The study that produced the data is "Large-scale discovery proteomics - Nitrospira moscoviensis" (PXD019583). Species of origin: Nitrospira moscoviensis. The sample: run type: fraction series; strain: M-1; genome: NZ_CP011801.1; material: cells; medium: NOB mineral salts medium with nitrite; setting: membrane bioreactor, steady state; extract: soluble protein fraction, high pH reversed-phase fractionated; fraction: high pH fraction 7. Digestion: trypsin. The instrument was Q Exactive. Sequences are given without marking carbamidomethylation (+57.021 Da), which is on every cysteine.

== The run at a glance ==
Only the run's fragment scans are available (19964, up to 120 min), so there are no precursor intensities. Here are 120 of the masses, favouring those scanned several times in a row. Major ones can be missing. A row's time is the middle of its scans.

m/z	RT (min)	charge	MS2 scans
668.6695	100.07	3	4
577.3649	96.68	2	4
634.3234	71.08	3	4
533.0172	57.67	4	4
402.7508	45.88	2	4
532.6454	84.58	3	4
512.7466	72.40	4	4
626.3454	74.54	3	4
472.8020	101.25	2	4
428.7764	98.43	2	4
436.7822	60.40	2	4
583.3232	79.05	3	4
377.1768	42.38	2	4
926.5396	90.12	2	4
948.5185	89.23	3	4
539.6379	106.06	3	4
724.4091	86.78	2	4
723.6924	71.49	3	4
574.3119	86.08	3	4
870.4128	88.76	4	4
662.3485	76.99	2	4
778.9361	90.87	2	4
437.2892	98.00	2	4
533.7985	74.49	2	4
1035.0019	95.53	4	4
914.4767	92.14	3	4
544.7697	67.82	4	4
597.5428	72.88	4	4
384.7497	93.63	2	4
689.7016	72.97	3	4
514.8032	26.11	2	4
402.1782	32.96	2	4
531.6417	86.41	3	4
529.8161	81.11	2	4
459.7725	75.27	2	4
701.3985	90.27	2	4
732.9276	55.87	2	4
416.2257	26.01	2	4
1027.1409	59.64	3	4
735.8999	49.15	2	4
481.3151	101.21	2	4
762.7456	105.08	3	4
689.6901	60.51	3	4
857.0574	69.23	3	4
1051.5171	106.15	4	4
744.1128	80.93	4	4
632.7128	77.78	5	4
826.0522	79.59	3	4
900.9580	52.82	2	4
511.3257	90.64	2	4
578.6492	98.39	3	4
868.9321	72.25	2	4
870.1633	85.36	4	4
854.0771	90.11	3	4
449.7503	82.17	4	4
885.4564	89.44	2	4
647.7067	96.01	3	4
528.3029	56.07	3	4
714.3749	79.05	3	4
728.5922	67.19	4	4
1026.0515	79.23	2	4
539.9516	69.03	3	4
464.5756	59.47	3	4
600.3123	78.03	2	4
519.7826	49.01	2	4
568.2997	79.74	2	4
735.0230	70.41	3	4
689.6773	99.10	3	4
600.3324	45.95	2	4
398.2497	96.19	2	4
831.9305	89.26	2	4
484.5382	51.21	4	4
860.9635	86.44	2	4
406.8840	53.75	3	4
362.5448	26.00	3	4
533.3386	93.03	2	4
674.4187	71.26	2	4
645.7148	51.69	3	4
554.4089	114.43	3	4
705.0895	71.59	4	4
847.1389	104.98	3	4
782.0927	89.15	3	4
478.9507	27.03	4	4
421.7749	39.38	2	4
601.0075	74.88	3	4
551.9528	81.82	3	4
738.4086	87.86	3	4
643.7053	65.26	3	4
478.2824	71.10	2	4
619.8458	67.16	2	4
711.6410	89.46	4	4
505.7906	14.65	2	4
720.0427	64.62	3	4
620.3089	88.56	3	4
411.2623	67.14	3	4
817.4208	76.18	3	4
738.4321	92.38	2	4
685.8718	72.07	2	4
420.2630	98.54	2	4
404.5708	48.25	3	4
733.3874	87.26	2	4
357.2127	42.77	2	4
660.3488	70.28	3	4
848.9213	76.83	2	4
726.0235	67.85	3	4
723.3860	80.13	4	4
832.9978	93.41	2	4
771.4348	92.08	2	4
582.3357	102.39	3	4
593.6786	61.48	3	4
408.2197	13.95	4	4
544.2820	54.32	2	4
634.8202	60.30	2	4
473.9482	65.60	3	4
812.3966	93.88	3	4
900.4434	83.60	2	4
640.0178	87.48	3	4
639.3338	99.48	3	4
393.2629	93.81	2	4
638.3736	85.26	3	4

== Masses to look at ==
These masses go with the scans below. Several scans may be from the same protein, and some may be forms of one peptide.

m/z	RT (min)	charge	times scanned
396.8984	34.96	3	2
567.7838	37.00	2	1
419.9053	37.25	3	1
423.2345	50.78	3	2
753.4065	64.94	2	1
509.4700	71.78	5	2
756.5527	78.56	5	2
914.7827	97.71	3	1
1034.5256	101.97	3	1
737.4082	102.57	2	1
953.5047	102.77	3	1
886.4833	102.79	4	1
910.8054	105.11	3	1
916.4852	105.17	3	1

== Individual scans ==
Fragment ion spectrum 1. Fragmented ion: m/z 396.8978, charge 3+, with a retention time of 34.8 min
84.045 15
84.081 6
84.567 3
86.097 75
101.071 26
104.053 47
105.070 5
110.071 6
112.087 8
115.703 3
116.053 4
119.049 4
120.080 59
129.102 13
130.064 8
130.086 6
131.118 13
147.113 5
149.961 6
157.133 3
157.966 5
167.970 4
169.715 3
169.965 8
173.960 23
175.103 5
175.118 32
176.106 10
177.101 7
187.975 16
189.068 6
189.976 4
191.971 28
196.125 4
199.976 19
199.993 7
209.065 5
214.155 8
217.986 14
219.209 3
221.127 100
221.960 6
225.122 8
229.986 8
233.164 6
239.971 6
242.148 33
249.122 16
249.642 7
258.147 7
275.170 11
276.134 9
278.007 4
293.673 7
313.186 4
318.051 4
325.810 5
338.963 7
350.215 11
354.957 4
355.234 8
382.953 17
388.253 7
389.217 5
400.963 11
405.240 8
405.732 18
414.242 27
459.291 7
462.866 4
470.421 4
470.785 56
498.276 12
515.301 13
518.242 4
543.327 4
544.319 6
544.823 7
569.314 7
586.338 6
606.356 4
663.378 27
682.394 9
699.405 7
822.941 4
Marked peaks: [(175.118, "y1 +R"), (515.301, "y4 +PSR"), (586.338, "y5 +A"), (293.673, "y5++"), (350.215, "y6++ +L"), (414.242, "y7++ +Q"), (470.785, "y8++ +I"), (544.319, "y9++ +F"), (249.122, "b2 +TF"), (498.276, "y4-NH3"), (249.642, "y4-NH3++"), (569.314, "y5-NH3"), (682.394, "y6-NH3"), (405.240, "y7-H2O++"), (405.732, "y7-NH3++"), (221.127, "a2"), (214.155, "internal-IQ-CO"), (242.148, "internal-IQ"), (313.186, "internal-QLA"), (355.234, "internal-IQL"), (389.217, "internal-FIQ"), (84.045, "imm. Q-NH3"), (86.097, "imm. L/I"), (101.071, "imm. Q"), (112.087, "imm. R-NH3"), (120.080, "imm. F"), (544.823, "y9++ M+1")]
Putative peptide: TFIQLAPSRR
Confidence in the match: firm

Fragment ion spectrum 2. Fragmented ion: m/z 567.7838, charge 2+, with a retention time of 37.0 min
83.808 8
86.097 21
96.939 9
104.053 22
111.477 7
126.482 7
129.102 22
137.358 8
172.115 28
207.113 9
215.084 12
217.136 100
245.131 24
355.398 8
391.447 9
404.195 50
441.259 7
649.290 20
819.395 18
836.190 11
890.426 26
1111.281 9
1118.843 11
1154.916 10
Marked peaks: [(404.195, "y3 +PCK"), (649.290, "y6 +TGS"), (819.395, "y8 +GL"), (890.426, "y9 +A"), (245.131, "b2 +ML"), (129.102, "y1-H2O"), (217.136, "a2"), (86.097, "imm. L/I"), (104.053, "imm. M")]
Putative peptide: MLAGLTGSPCK
Confidence in the match: good

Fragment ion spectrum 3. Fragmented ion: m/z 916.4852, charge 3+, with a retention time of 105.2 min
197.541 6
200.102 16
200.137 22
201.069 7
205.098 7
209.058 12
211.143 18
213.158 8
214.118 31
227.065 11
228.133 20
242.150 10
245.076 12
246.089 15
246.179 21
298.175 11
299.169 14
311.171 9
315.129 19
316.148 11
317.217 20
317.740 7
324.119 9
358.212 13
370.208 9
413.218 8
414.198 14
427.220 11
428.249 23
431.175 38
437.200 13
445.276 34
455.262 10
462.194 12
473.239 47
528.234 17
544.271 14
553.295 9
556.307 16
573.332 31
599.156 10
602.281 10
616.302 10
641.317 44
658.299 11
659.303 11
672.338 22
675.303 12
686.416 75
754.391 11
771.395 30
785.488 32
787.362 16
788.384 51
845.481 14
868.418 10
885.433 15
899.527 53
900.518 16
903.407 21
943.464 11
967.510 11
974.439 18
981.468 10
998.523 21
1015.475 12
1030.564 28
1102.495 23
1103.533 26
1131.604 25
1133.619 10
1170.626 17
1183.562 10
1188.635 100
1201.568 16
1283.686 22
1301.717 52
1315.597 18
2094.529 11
Marked peaks: [(246.179, "y2 +VK"), (317.217, "y3 +A"), (445.276, "y4 +Q"), (573.332, "y5 +Q"), (686.416, "y6 +L"), (785.488, "y7 +V"), (899.527, "y8 +N"), (316.148, "b3 +SVE"), (431.175, "b4 +D"), (528.234, "b5 +P"), (641.317, "b6 +I"), (788.384, "b7 +F"), (903.407, "b8 +D"), (974.439, "b9 +A"), (1102.495, "b10 +Q"), (1201.568, "b11 +V"), (1315.597, "b12 +N"), (428.249, "y4-NH3"), (556.307, "y5-NH3"), (1183.562, "b11-H2O"), (299.169, "internal-AQV"), (315.129, "internal-DAQ"), (358.212, "internal-PIF"), (370.208, "internal-LQQ"), (414.198, "internal-DAQV"), (455.262, "internal-QVNI"), (462.194, "internal-FDAQ"), (473.239, "internal-DPIF"), (544.271, "internal-PIFDA")]
Putative peptide: SVEDPIFDAQVNILGTM(ox)NVLQQAVK selected as M+2
Confidence in the match: good

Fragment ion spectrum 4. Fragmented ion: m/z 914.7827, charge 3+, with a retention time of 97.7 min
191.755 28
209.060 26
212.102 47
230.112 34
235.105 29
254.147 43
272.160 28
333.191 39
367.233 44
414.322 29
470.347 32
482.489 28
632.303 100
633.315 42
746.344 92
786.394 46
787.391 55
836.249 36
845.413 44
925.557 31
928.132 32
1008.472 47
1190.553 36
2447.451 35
Marked peaks: [(333.191, "y2 +WK"), (632.303, "y5 +PSD"), (746.344, "y6 +N"), (845.413, "y7 +V"), (1008.472, "y8 +Y"), (272.160, "b3 +GLT"), (1190.553, "y10-NH3"), (254.147, "b3-H2O"), (367.233, "b4-H2O"), (212.102, "internal-NP"), (230.112, "internal-TQ"), (235.105, "internal-AY")]
Putative peptide: GLTLLTQGTAYDVTTQAYVNPSDWK
Confidence in the match: good

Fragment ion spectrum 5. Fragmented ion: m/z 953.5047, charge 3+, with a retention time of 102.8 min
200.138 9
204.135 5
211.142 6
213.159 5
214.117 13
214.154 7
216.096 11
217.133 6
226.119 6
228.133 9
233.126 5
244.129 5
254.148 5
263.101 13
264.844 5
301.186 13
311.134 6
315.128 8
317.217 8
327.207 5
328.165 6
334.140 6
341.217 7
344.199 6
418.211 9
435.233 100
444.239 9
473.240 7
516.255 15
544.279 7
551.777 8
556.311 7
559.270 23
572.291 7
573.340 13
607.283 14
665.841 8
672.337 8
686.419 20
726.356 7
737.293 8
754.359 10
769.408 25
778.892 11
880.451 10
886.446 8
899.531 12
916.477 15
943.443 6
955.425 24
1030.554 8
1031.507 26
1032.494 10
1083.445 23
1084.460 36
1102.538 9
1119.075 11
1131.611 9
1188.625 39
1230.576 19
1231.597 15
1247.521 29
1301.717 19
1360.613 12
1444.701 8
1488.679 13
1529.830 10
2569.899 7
Marked peaks: [(317.217, "y3 +AVK"), (573.340, "y5 +QQ"), (686.419, "y6 +L"), (899.531, "y8 +NV"), (1030.554, "y9 +M"), (1131.611, "y10 +T"), (1188.625, "y11 +G"), (1301.717, "y12 +L"), (1529.830, "y14 +N(deam)I"), (444.239, "b4"), (559.270, "b5 +D"), (769.408, "b7 +PI"), (916.477, "b8 +F"), (1031.507, "b9 +D"), (516.255, "b9++"), (1102.538, "b10 +A"), (551.777, "b10++"), (1230.576, "b11 +Q"), (1444.701, "b13 +VN(deam)"), (556.311, "y5-NH3"), (214.117, "b4-NH3++"), (607.283, "b11-NH3++"), (315.128, "internal-DAQ"), (334.140, "internal-FDA"), (341.217, "internal-VLQ"), (473.240, "internal-DPIF"), (544.279, "internal-PIFDA"), (672.337, "internal-PIFDAQ")]
Putative peptide: KSVEDPIFDAQVN(deam)ILGTMNVLQQAVK
Confidence in the match: tentative
Close rivals: KSVEDPIFDAQVNILGTMNVLQQAVK selected as M+1 [speculative]
A deamidated peptide is hard to tell from a heavier isotope of the unmodified one.

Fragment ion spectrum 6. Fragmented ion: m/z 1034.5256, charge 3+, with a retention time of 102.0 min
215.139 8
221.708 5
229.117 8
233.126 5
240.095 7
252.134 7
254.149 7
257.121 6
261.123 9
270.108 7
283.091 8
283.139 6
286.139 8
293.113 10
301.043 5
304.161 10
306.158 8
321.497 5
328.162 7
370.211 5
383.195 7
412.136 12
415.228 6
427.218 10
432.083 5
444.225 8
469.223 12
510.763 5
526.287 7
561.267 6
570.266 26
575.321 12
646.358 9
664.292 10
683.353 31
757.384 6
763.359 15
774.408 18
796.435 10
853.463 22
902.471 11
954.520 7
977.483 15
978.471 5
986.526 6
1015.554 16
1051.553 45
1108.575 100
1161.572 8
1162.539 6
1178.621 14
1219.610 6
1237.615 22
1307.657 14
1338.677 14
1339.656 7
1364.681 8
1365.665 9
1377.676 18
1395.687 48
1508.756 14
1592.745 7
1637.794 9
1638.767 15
Marked peaks: [(306.158, "y2 +MR"), (469.223, "y3 +Y"), (570.266, "y4 +T"), (683.353, "y5 +I"), (796.435, "y6 +L"), (853.463, "y7 +G"), (954.520, "y8 +T"), (1051.553, "y9 +P"), (526.287, "y9++"), (1108.575, "y10 +G"), (1237.615, "y11 +E"), (1338.677, "y12 +T"), (1395.687, "y13 +G"), (1508.756, "y14 +I"), (1637.794, "y15 +E"), (575.321, "b5"), (646.358, "b6 +A"), (774.408, "b7 +Q"), (902.471, "b8 +Q"), (1015.554, "b9 +L"), (1178.621, "b10 +Y"), (1307.657, "b11 +E"), (1364.681, "b12 +G"), (1219.610, "y11-H2O"), (1377.676, "y13-H2O"), (444.225, "b4-H2O"), (757.384, "b7-NH3"), (215.139, "internal-TL"), (229.117, "internal-VE"), (257.121, "internal-QQ"), (286.139, "internal-EGV"), (293.113, "internal-YE"), (328.162, "internal-AQQ")]
Putative peptide: KTMTLAQQLYEGVEIGTEGPTGLITYMR selected as M+1
Confidence in the match: firm

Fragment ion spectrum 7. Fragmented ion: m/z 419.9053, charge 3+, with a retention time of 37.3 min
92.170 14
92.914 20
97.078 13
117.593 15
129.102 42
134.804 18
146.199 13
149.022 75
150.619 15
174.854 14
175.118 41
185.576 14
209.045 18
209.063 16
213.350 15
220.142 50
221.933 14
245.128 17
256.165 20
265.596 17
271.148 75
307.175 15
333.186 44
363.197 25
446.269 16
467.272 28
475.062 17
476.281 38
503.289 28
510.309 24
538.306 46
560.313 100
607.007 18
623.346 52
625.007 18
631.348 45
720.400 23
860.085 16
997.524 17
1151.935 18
Marked peaks: [(175.118, "y1 +R"), (363.197, "y3 +TS"), (476.281, "y4 +I"), (623.346, "y5 +F"), (720.400, "y6 +P"), (271.148, "b2 +RN"), (467.272, "b4 +PV"), (538.306, "b5 +A"), (510.309, "a5")]
Putative peptide: RNPVAPFITSR
Confidence in the match: firm

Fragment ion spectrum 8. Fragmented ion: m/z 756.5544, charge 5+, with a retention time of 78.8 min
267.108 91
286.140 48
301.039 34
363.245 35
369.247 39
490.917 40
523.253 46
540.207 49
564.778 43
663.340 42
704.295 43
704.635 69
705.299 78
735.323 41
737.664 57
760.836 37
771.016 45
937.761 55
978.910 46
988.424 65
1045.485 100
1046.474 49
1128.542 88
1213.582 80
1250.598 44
Marked peaks: [(1128.542, "y10"), (564.778, "y10++"), (267.108, "b2 +HE"), (540.207, "b5 +EGS"), (704.635, "b19+++"), (737.664, "b20+++ +V"), (978.910, "b18-H2O++"), (286.140, "internal-VAD")]
Putative peptide: HEEGSPESWQATHGPWSAHVVMPLPMTHVADVMK
Confidence in the match: tentative

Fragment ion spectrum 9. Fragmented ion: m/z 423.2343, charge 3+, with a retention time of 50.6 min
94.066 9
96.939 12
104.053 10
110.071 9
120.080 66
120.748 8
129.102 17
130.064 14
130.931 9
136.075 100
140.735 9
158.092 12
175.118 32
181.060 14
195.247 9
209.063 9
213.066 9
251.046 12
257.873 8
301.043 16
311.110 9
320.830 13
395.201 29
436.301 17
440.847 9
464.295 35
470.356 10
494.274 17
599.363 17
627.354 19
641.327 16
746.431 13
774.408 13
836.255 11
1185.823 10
Marked peaks: [(175.118, "y1 +R"), (395.201, "y3 +GY"), (494.274, "y4 +V"), (641.327, "y5 +F"), (464.295, "b4"), (627.354, "b5 +Y"), (158.092, "y1-NH3"), (436.301, "a4"), (599.363, "a5"), (120.080, "imm. F"), (136.075, "imm. Y")]
Putative peptide: RPPLYFVGYR
Confidence in the match: firm

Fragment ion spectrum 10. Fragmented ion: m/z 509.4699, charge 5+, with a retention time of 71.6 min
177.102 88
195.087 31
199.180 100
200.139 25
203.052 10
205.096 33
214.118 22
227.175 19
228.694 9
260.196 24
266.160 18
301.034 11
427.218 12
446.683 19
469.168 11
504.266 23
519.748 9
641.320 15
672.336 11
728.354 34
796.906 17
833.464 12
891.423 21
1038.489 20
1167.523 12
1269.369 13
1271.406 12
Marked peaks: [(260.196, "y2 +LK"), (504.266, "y4 +DE"), (641.320, "y5 +H"), (728.354, "y6 +S"), (891.423, "y7 +Y"), (1038.489, "y8 +F"), (519.748, "y8++"), (1167.523, "y9 +E"), (796.906, "y13++"), (227.175, "b2 +LI"), (199.180, "a2"), (177.102, "internal-GF-CO"), (195.087, "internal-GH"), (205.096, "internal-GF"), (214.118, "internal-VN"), (266.160, "internal-HK"), (427.218, "internal-PSLE"), (469.168, "internal-SHDE")]
Putative peptide: LIGFVNLGHKPSLEFYSHDELK
Confidence in the match: good

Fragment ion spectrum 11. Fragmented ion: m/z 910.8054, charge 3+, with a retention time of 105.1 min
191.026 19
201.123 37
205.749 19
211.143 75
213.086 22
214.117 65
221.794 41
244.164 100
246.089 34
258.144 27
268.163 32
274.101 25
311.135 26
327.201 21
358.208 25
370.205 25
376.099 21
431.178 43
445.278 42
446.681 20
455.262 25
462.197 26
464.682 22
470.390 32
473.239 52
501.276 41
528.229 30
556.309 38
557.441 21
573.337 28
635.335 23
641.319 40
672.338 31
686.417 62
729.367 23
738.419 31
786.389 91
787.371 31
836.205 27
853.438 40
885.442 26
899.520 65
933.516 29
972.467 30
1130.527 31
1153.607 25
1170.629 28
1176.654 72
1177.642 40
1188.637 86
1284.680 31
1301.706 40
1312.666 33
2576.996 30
Marked peaks: [(445.278, "y4"), (573.337, "y5 +Q"), (686.417, "y6 +L"), (899.520, "y8 +NV"), (1188.637, "y11 +GTM"), (1301.706, "y12 +L"), (431.178, "b4"), (528.229, "b5 +P"), (641.319, "b6 +I"), (556.309, "y5-NH3"), (1170.629, "y11-H2O"), (1284.680, "y12-NH3"), (1312.666, "y24-H2O++"), (327.201, "internal-VNI"), (370.205, "internal-LQQ"), (455.262, "internal-QVNI"), (462.197, "internal-FDAQ"), (473.239, "internal-DPIF"), (672.338, "internal-PIFDAQ")]
Putative peptide: SVEDPIFDAQVNILGTMNVLQQAVK selected as M+1
Confidence in the match: fair
Close rivals: SVEDPIFDAQVN(deam)ILGTMNVLQQAVK [speculative]; SVEDPIFDAQ(deam)VNILGTMNVLQQAVK [speculative]
A deamidated peptide is hard to tell from a heavier isotope of the unmodified one.

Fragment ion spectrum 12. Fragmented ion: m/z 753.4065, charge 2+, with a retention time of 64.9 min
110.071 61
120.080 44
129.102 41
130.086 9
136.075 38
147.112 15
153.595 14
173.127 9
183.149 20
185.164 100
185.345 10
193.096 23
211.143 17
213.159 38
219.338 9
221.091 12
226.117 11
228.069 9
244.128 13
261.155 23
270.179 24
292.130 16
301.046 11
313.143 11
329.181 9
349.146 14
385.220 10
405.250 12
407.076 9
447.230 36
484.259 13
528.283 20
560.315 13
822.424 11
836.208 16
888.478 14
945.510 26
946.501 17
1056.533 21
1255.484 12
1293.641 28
Marked peaks: [(147.112, "y1 +K"), (261.155, "y2 +N"), (447.230, "y3 +W"), (560.315, "y4 +L"), (888.478, "y7 +SQL"), (945.510, "y8 +G"), (1293.641, "y11 +GYQ"), (213.159, "b2 +IV"), (270.179, "b3 +G"), (946.501, "b9"), (129.102, "y1-H2O"), (130.086, "y1-NH3"), (244.128, "y2-NH3"), (1056.533, "y9-NH3"), (528.283, "y9-H2O++"), (185.164, "a2"), (193.096, "internal-GY-CO"), (221.091, "internal-GY"), (292.130, "internal-YQ"), (329.181, "internal-SQL"), (349.146, "internal-GYQ"), (136.075, "imm. Y")]
Putative peptide: IVGYQGSQLLWNK
Confidence in the match: firm

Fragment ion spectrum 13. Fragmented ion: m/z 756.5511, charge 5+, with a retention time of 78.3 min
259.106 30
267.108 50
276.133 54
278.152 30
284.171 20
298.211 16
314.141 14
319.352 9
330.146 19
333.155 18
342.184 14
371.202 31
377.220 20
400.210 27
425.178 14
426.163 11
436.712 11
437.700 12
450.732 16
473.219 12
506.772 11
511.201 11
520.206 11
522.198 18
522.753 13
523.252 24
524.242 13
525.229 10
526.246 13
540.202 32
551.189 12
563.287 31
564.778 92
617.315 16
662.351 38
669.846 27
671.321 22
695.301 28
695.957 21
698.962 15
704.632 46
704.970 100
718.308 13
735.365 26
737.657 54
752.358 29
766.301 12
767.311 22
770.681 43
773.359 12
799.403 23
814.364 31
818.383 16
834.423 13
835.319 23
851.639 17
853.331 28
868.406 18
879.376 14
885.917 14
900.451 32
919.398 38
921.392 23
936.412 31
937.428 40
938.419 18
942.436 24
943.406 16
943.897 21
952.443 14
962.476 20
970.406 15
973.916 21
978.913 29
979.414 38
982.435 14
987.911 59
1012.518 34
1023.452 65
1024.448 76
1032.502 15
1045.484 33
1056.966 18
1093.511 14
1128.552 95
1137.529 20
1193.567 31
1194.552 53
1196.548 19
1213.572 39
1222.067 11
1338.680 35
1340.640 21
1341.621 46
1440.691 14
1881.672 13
Marked peaks: [(278.152, "y2 +MK"), (377.220, "y3 +V"), (563.287, "y5 +AD"), (662.351, "y6 +V"), (799.403, "y7 +H"), (400.210, "y7++"), (900.451, "y8 +T"), (450.732, "y8++"), (1128.552, "y10 +PM"), (564.778, "y10++"), (1338.680, "y12 +PL"), (669.846, "y12++"), (735.365, "y13++ +M"), (834.423, "y15++ +VV"), (267.108, "b2 +HE"), (540.202, "b5 +EGS"), (766.301, "b7 +PE"), (853.331, "b8 +S"), (520.206, "b9++ +W"), (767.311, "b14++"), (987.911, "b18++"), (704.632, "b19+++ +H"), (737.657, "b20+++ +V"), (770.681, "b21+++ +V"), (814.364, "b22+++ +M"), (522.198, "b5-H2O"), (835.319, "b8-H2O"), (511.201, "b9-H2O++"), (943.406, "b17-H2O++"), (943.897, "b17-NH3++"), (978.913, "b18-H2O++"), (979.414, "b18-NH3++"), (330.146, "internal-PMT"), (342.184, "internal-MPL"), (704.970, "b19+++ M+1")]
Putative peptide: HEEGSPESWQATHGPWSAHVVMPLPMTHVADVMK
Confidence in the match: firm
Probable second peptide in the scan: IIAAVSAAAQGTPAPAEMAQWGR, 3+, precursor 756.39. Ions: b3 298.211, y5 617.315, y9 1045.484, y11 1213.572

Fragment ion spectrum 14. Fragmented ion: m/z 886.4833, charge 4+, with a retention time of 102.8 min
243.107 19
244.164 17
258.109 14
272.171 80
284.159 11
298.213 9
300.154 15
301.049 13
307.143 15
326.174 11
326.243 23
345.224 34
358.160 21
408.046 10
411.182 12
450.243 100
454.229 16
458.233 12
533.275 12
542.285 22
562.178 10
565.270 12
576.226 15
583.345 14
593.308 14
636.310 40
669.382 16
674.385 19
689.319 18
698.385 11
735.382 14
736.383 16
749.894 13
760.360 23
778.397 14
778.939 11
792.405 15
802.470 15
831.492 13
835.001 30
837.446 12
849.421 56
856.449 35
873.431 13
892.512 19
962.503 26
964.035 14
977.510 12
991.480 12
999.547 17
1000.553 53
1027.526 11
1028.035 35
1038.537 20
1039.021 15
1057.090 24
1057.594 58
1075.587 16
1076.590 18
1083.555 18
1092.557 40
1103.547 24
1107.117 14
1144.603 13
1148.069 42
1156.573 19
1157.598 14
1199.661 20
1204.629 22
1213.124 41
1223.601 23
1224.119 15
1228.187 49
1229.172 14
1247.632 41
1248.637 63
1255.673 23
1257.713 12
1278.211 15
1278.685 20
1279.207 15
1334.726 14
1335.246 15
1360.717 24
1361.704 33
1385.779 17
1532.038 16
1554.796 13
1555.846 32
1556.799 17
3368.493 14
Marked peaks: none
Putative peptide: no confident match

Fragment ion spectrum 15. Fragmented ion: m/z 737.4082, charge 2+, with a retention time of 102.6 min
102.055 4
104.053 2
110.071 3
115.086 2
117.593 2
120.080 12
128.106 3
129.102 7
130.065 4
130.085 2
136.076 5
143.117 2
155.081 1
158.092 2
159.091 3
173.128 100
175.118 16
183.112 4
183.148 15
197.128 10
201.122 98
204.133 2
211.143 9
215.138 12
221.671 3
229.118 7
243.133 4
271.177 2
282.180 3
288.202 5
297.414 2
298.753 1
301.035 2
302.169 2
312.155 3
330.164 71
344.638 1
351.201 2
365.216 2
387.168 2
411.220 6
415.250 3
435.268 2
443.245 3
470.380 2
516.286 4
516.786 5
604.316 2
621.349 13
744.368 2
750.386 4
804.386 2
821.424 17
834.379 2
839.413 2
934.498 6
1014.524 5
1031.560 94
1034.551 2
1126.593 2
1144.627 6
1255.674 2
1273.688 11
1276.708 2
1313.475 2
Marked peaks: [(175.118, "y1 +R"), (288.202, "y2 +L"), (435.268, "y3 +F"), (621.349, "y4 +W"), (750.386, "y5 +E"), (821.424, "y6 +A"), (411.220, "y6++"), (934.498, "y7 +I"), (1031.560, "y8 +P"), (516.286, "y8++"), (1144.627, "y9 +I"), (1273.688, "y10 +E"), (201.122, "b2 +TV"), (330.164, "b3 +E"), (443.245, "b4 +I"), (158.092, "y1-NH3"), (271.177, "y2-NH3"), (604.316, "y4-NH3"), (804.386, "y6-NH3"), (1014.524, "y8-NH3"), (1255.674, "y10-H2O"), (183.112, "b2-H2O"), (312.155, "b3-H2O"), (173.128, "a2"), (302.169, "a3"), (415.250, "a4"), (183.148, "internal-IP-CO"), (211.143, "internal-IP"), (215.138, "internal-EI-CO"), (229.118, "internal-VE"), (243.133, "internal-EI"), (282.180, "internal-PIA"), (744.368, "internal-PIAEWF"), (102.055, "imm. E"), (120.080, "imm. F"), (159.091, "imm. W"), (516.786, "y8++ M+1")]
Putative peptide: TVEIPIAEWFLR
Confidence in the match: firm

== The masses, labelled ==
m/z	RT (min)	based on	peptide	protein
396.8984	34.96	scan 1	TFIQLAPSRR	histidine kinase (A0A0K2GAB1)
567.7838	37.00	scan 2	MLAGLTGSPCK	Putative UDP-glucose 4-epimerase (A0A0K2GHX0)
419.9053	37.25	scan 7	RNPVAPFITSR	topA
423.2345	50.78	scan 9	RPPLYFVGYR	DUF4261 domain-containing protein (A0A0K2GIA8)
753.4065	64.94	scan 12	IVGYQGSQLLWNK	topA
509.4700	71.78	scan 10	LIGFVNLGHKPSLEFYSHDELK	histidine kinase (A0A0K2GAB1)
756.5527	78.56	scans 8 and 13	HEEGSPESWQATHGPWSAHVVMPLPMTHVADVMK	DUF4261 domain-containing protein (A0A0K2GIA8)
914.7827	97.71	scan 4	GLTLLTQGTAYDVTTQAYVNPSDWK	DUF4261 domain-containing protein (A0A0K2GIA8)
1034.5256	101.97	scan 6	KTMTLAQQLYEGVEIGTEGPTGLITYMR selected as M+1	topA
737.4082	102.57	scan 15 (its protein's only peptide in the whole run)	TVEIPIAEWFLR	Methyltransferase type 11 domain-containing protein (A0A0K2GG07) (rests on one peptide)
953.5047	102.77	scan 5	KSVEDPIFDAQVN(deam)ILGTMNVLQQAVK (uncertain)	Putative UDP-glucose 4-epimerase (A0A0K2GHX0)
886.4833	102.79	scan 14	unlabelled	-
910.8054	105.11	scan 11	SVEDPIFDAQVNILGTMNVLQQAVK selected as M+1 (uncertain)	Putative UDP-glucose 4-epimerase (A0A0K2GHX0)
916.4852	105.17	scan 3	SVEDPIFDAQVNILGTM(ox)NVLQQAVK selected as M+2	Putative UDP-glucose 4-epimerase (A0A0K2GHX0)

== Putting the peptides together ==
- Scans 1 and 10: 2 peptides of histidine kinase (NITMOv2_1387, A0A0K2GAB1). These scans cover residues 427-448 and 506-515 of its 747 residues.
- Scans 2, 3, 5 and 11: 3 peptides of Putative UDP-glucose 4-epimerase (NITMOv2_4165, A0A0K2GHX0). These scans cover residues 80-105 and 248-258 of its 307 residues.
- Scans 4, 9 and 13: 3 peptides of DUF4261 domain-containing protein (NITMOv2_4327, A0A0K2GIA8). These scans cover residues 14-23, 48-81 and 116-140 of its 249 residues. Scan 8 may belong here too.
- Scans 6, 7 and 12: 3 peptides of DNA topoisomerase 1 (topA, A0A0K2G8P4). These scans cover residues 151-163, 255-265 and 280-307 of its 780 residues.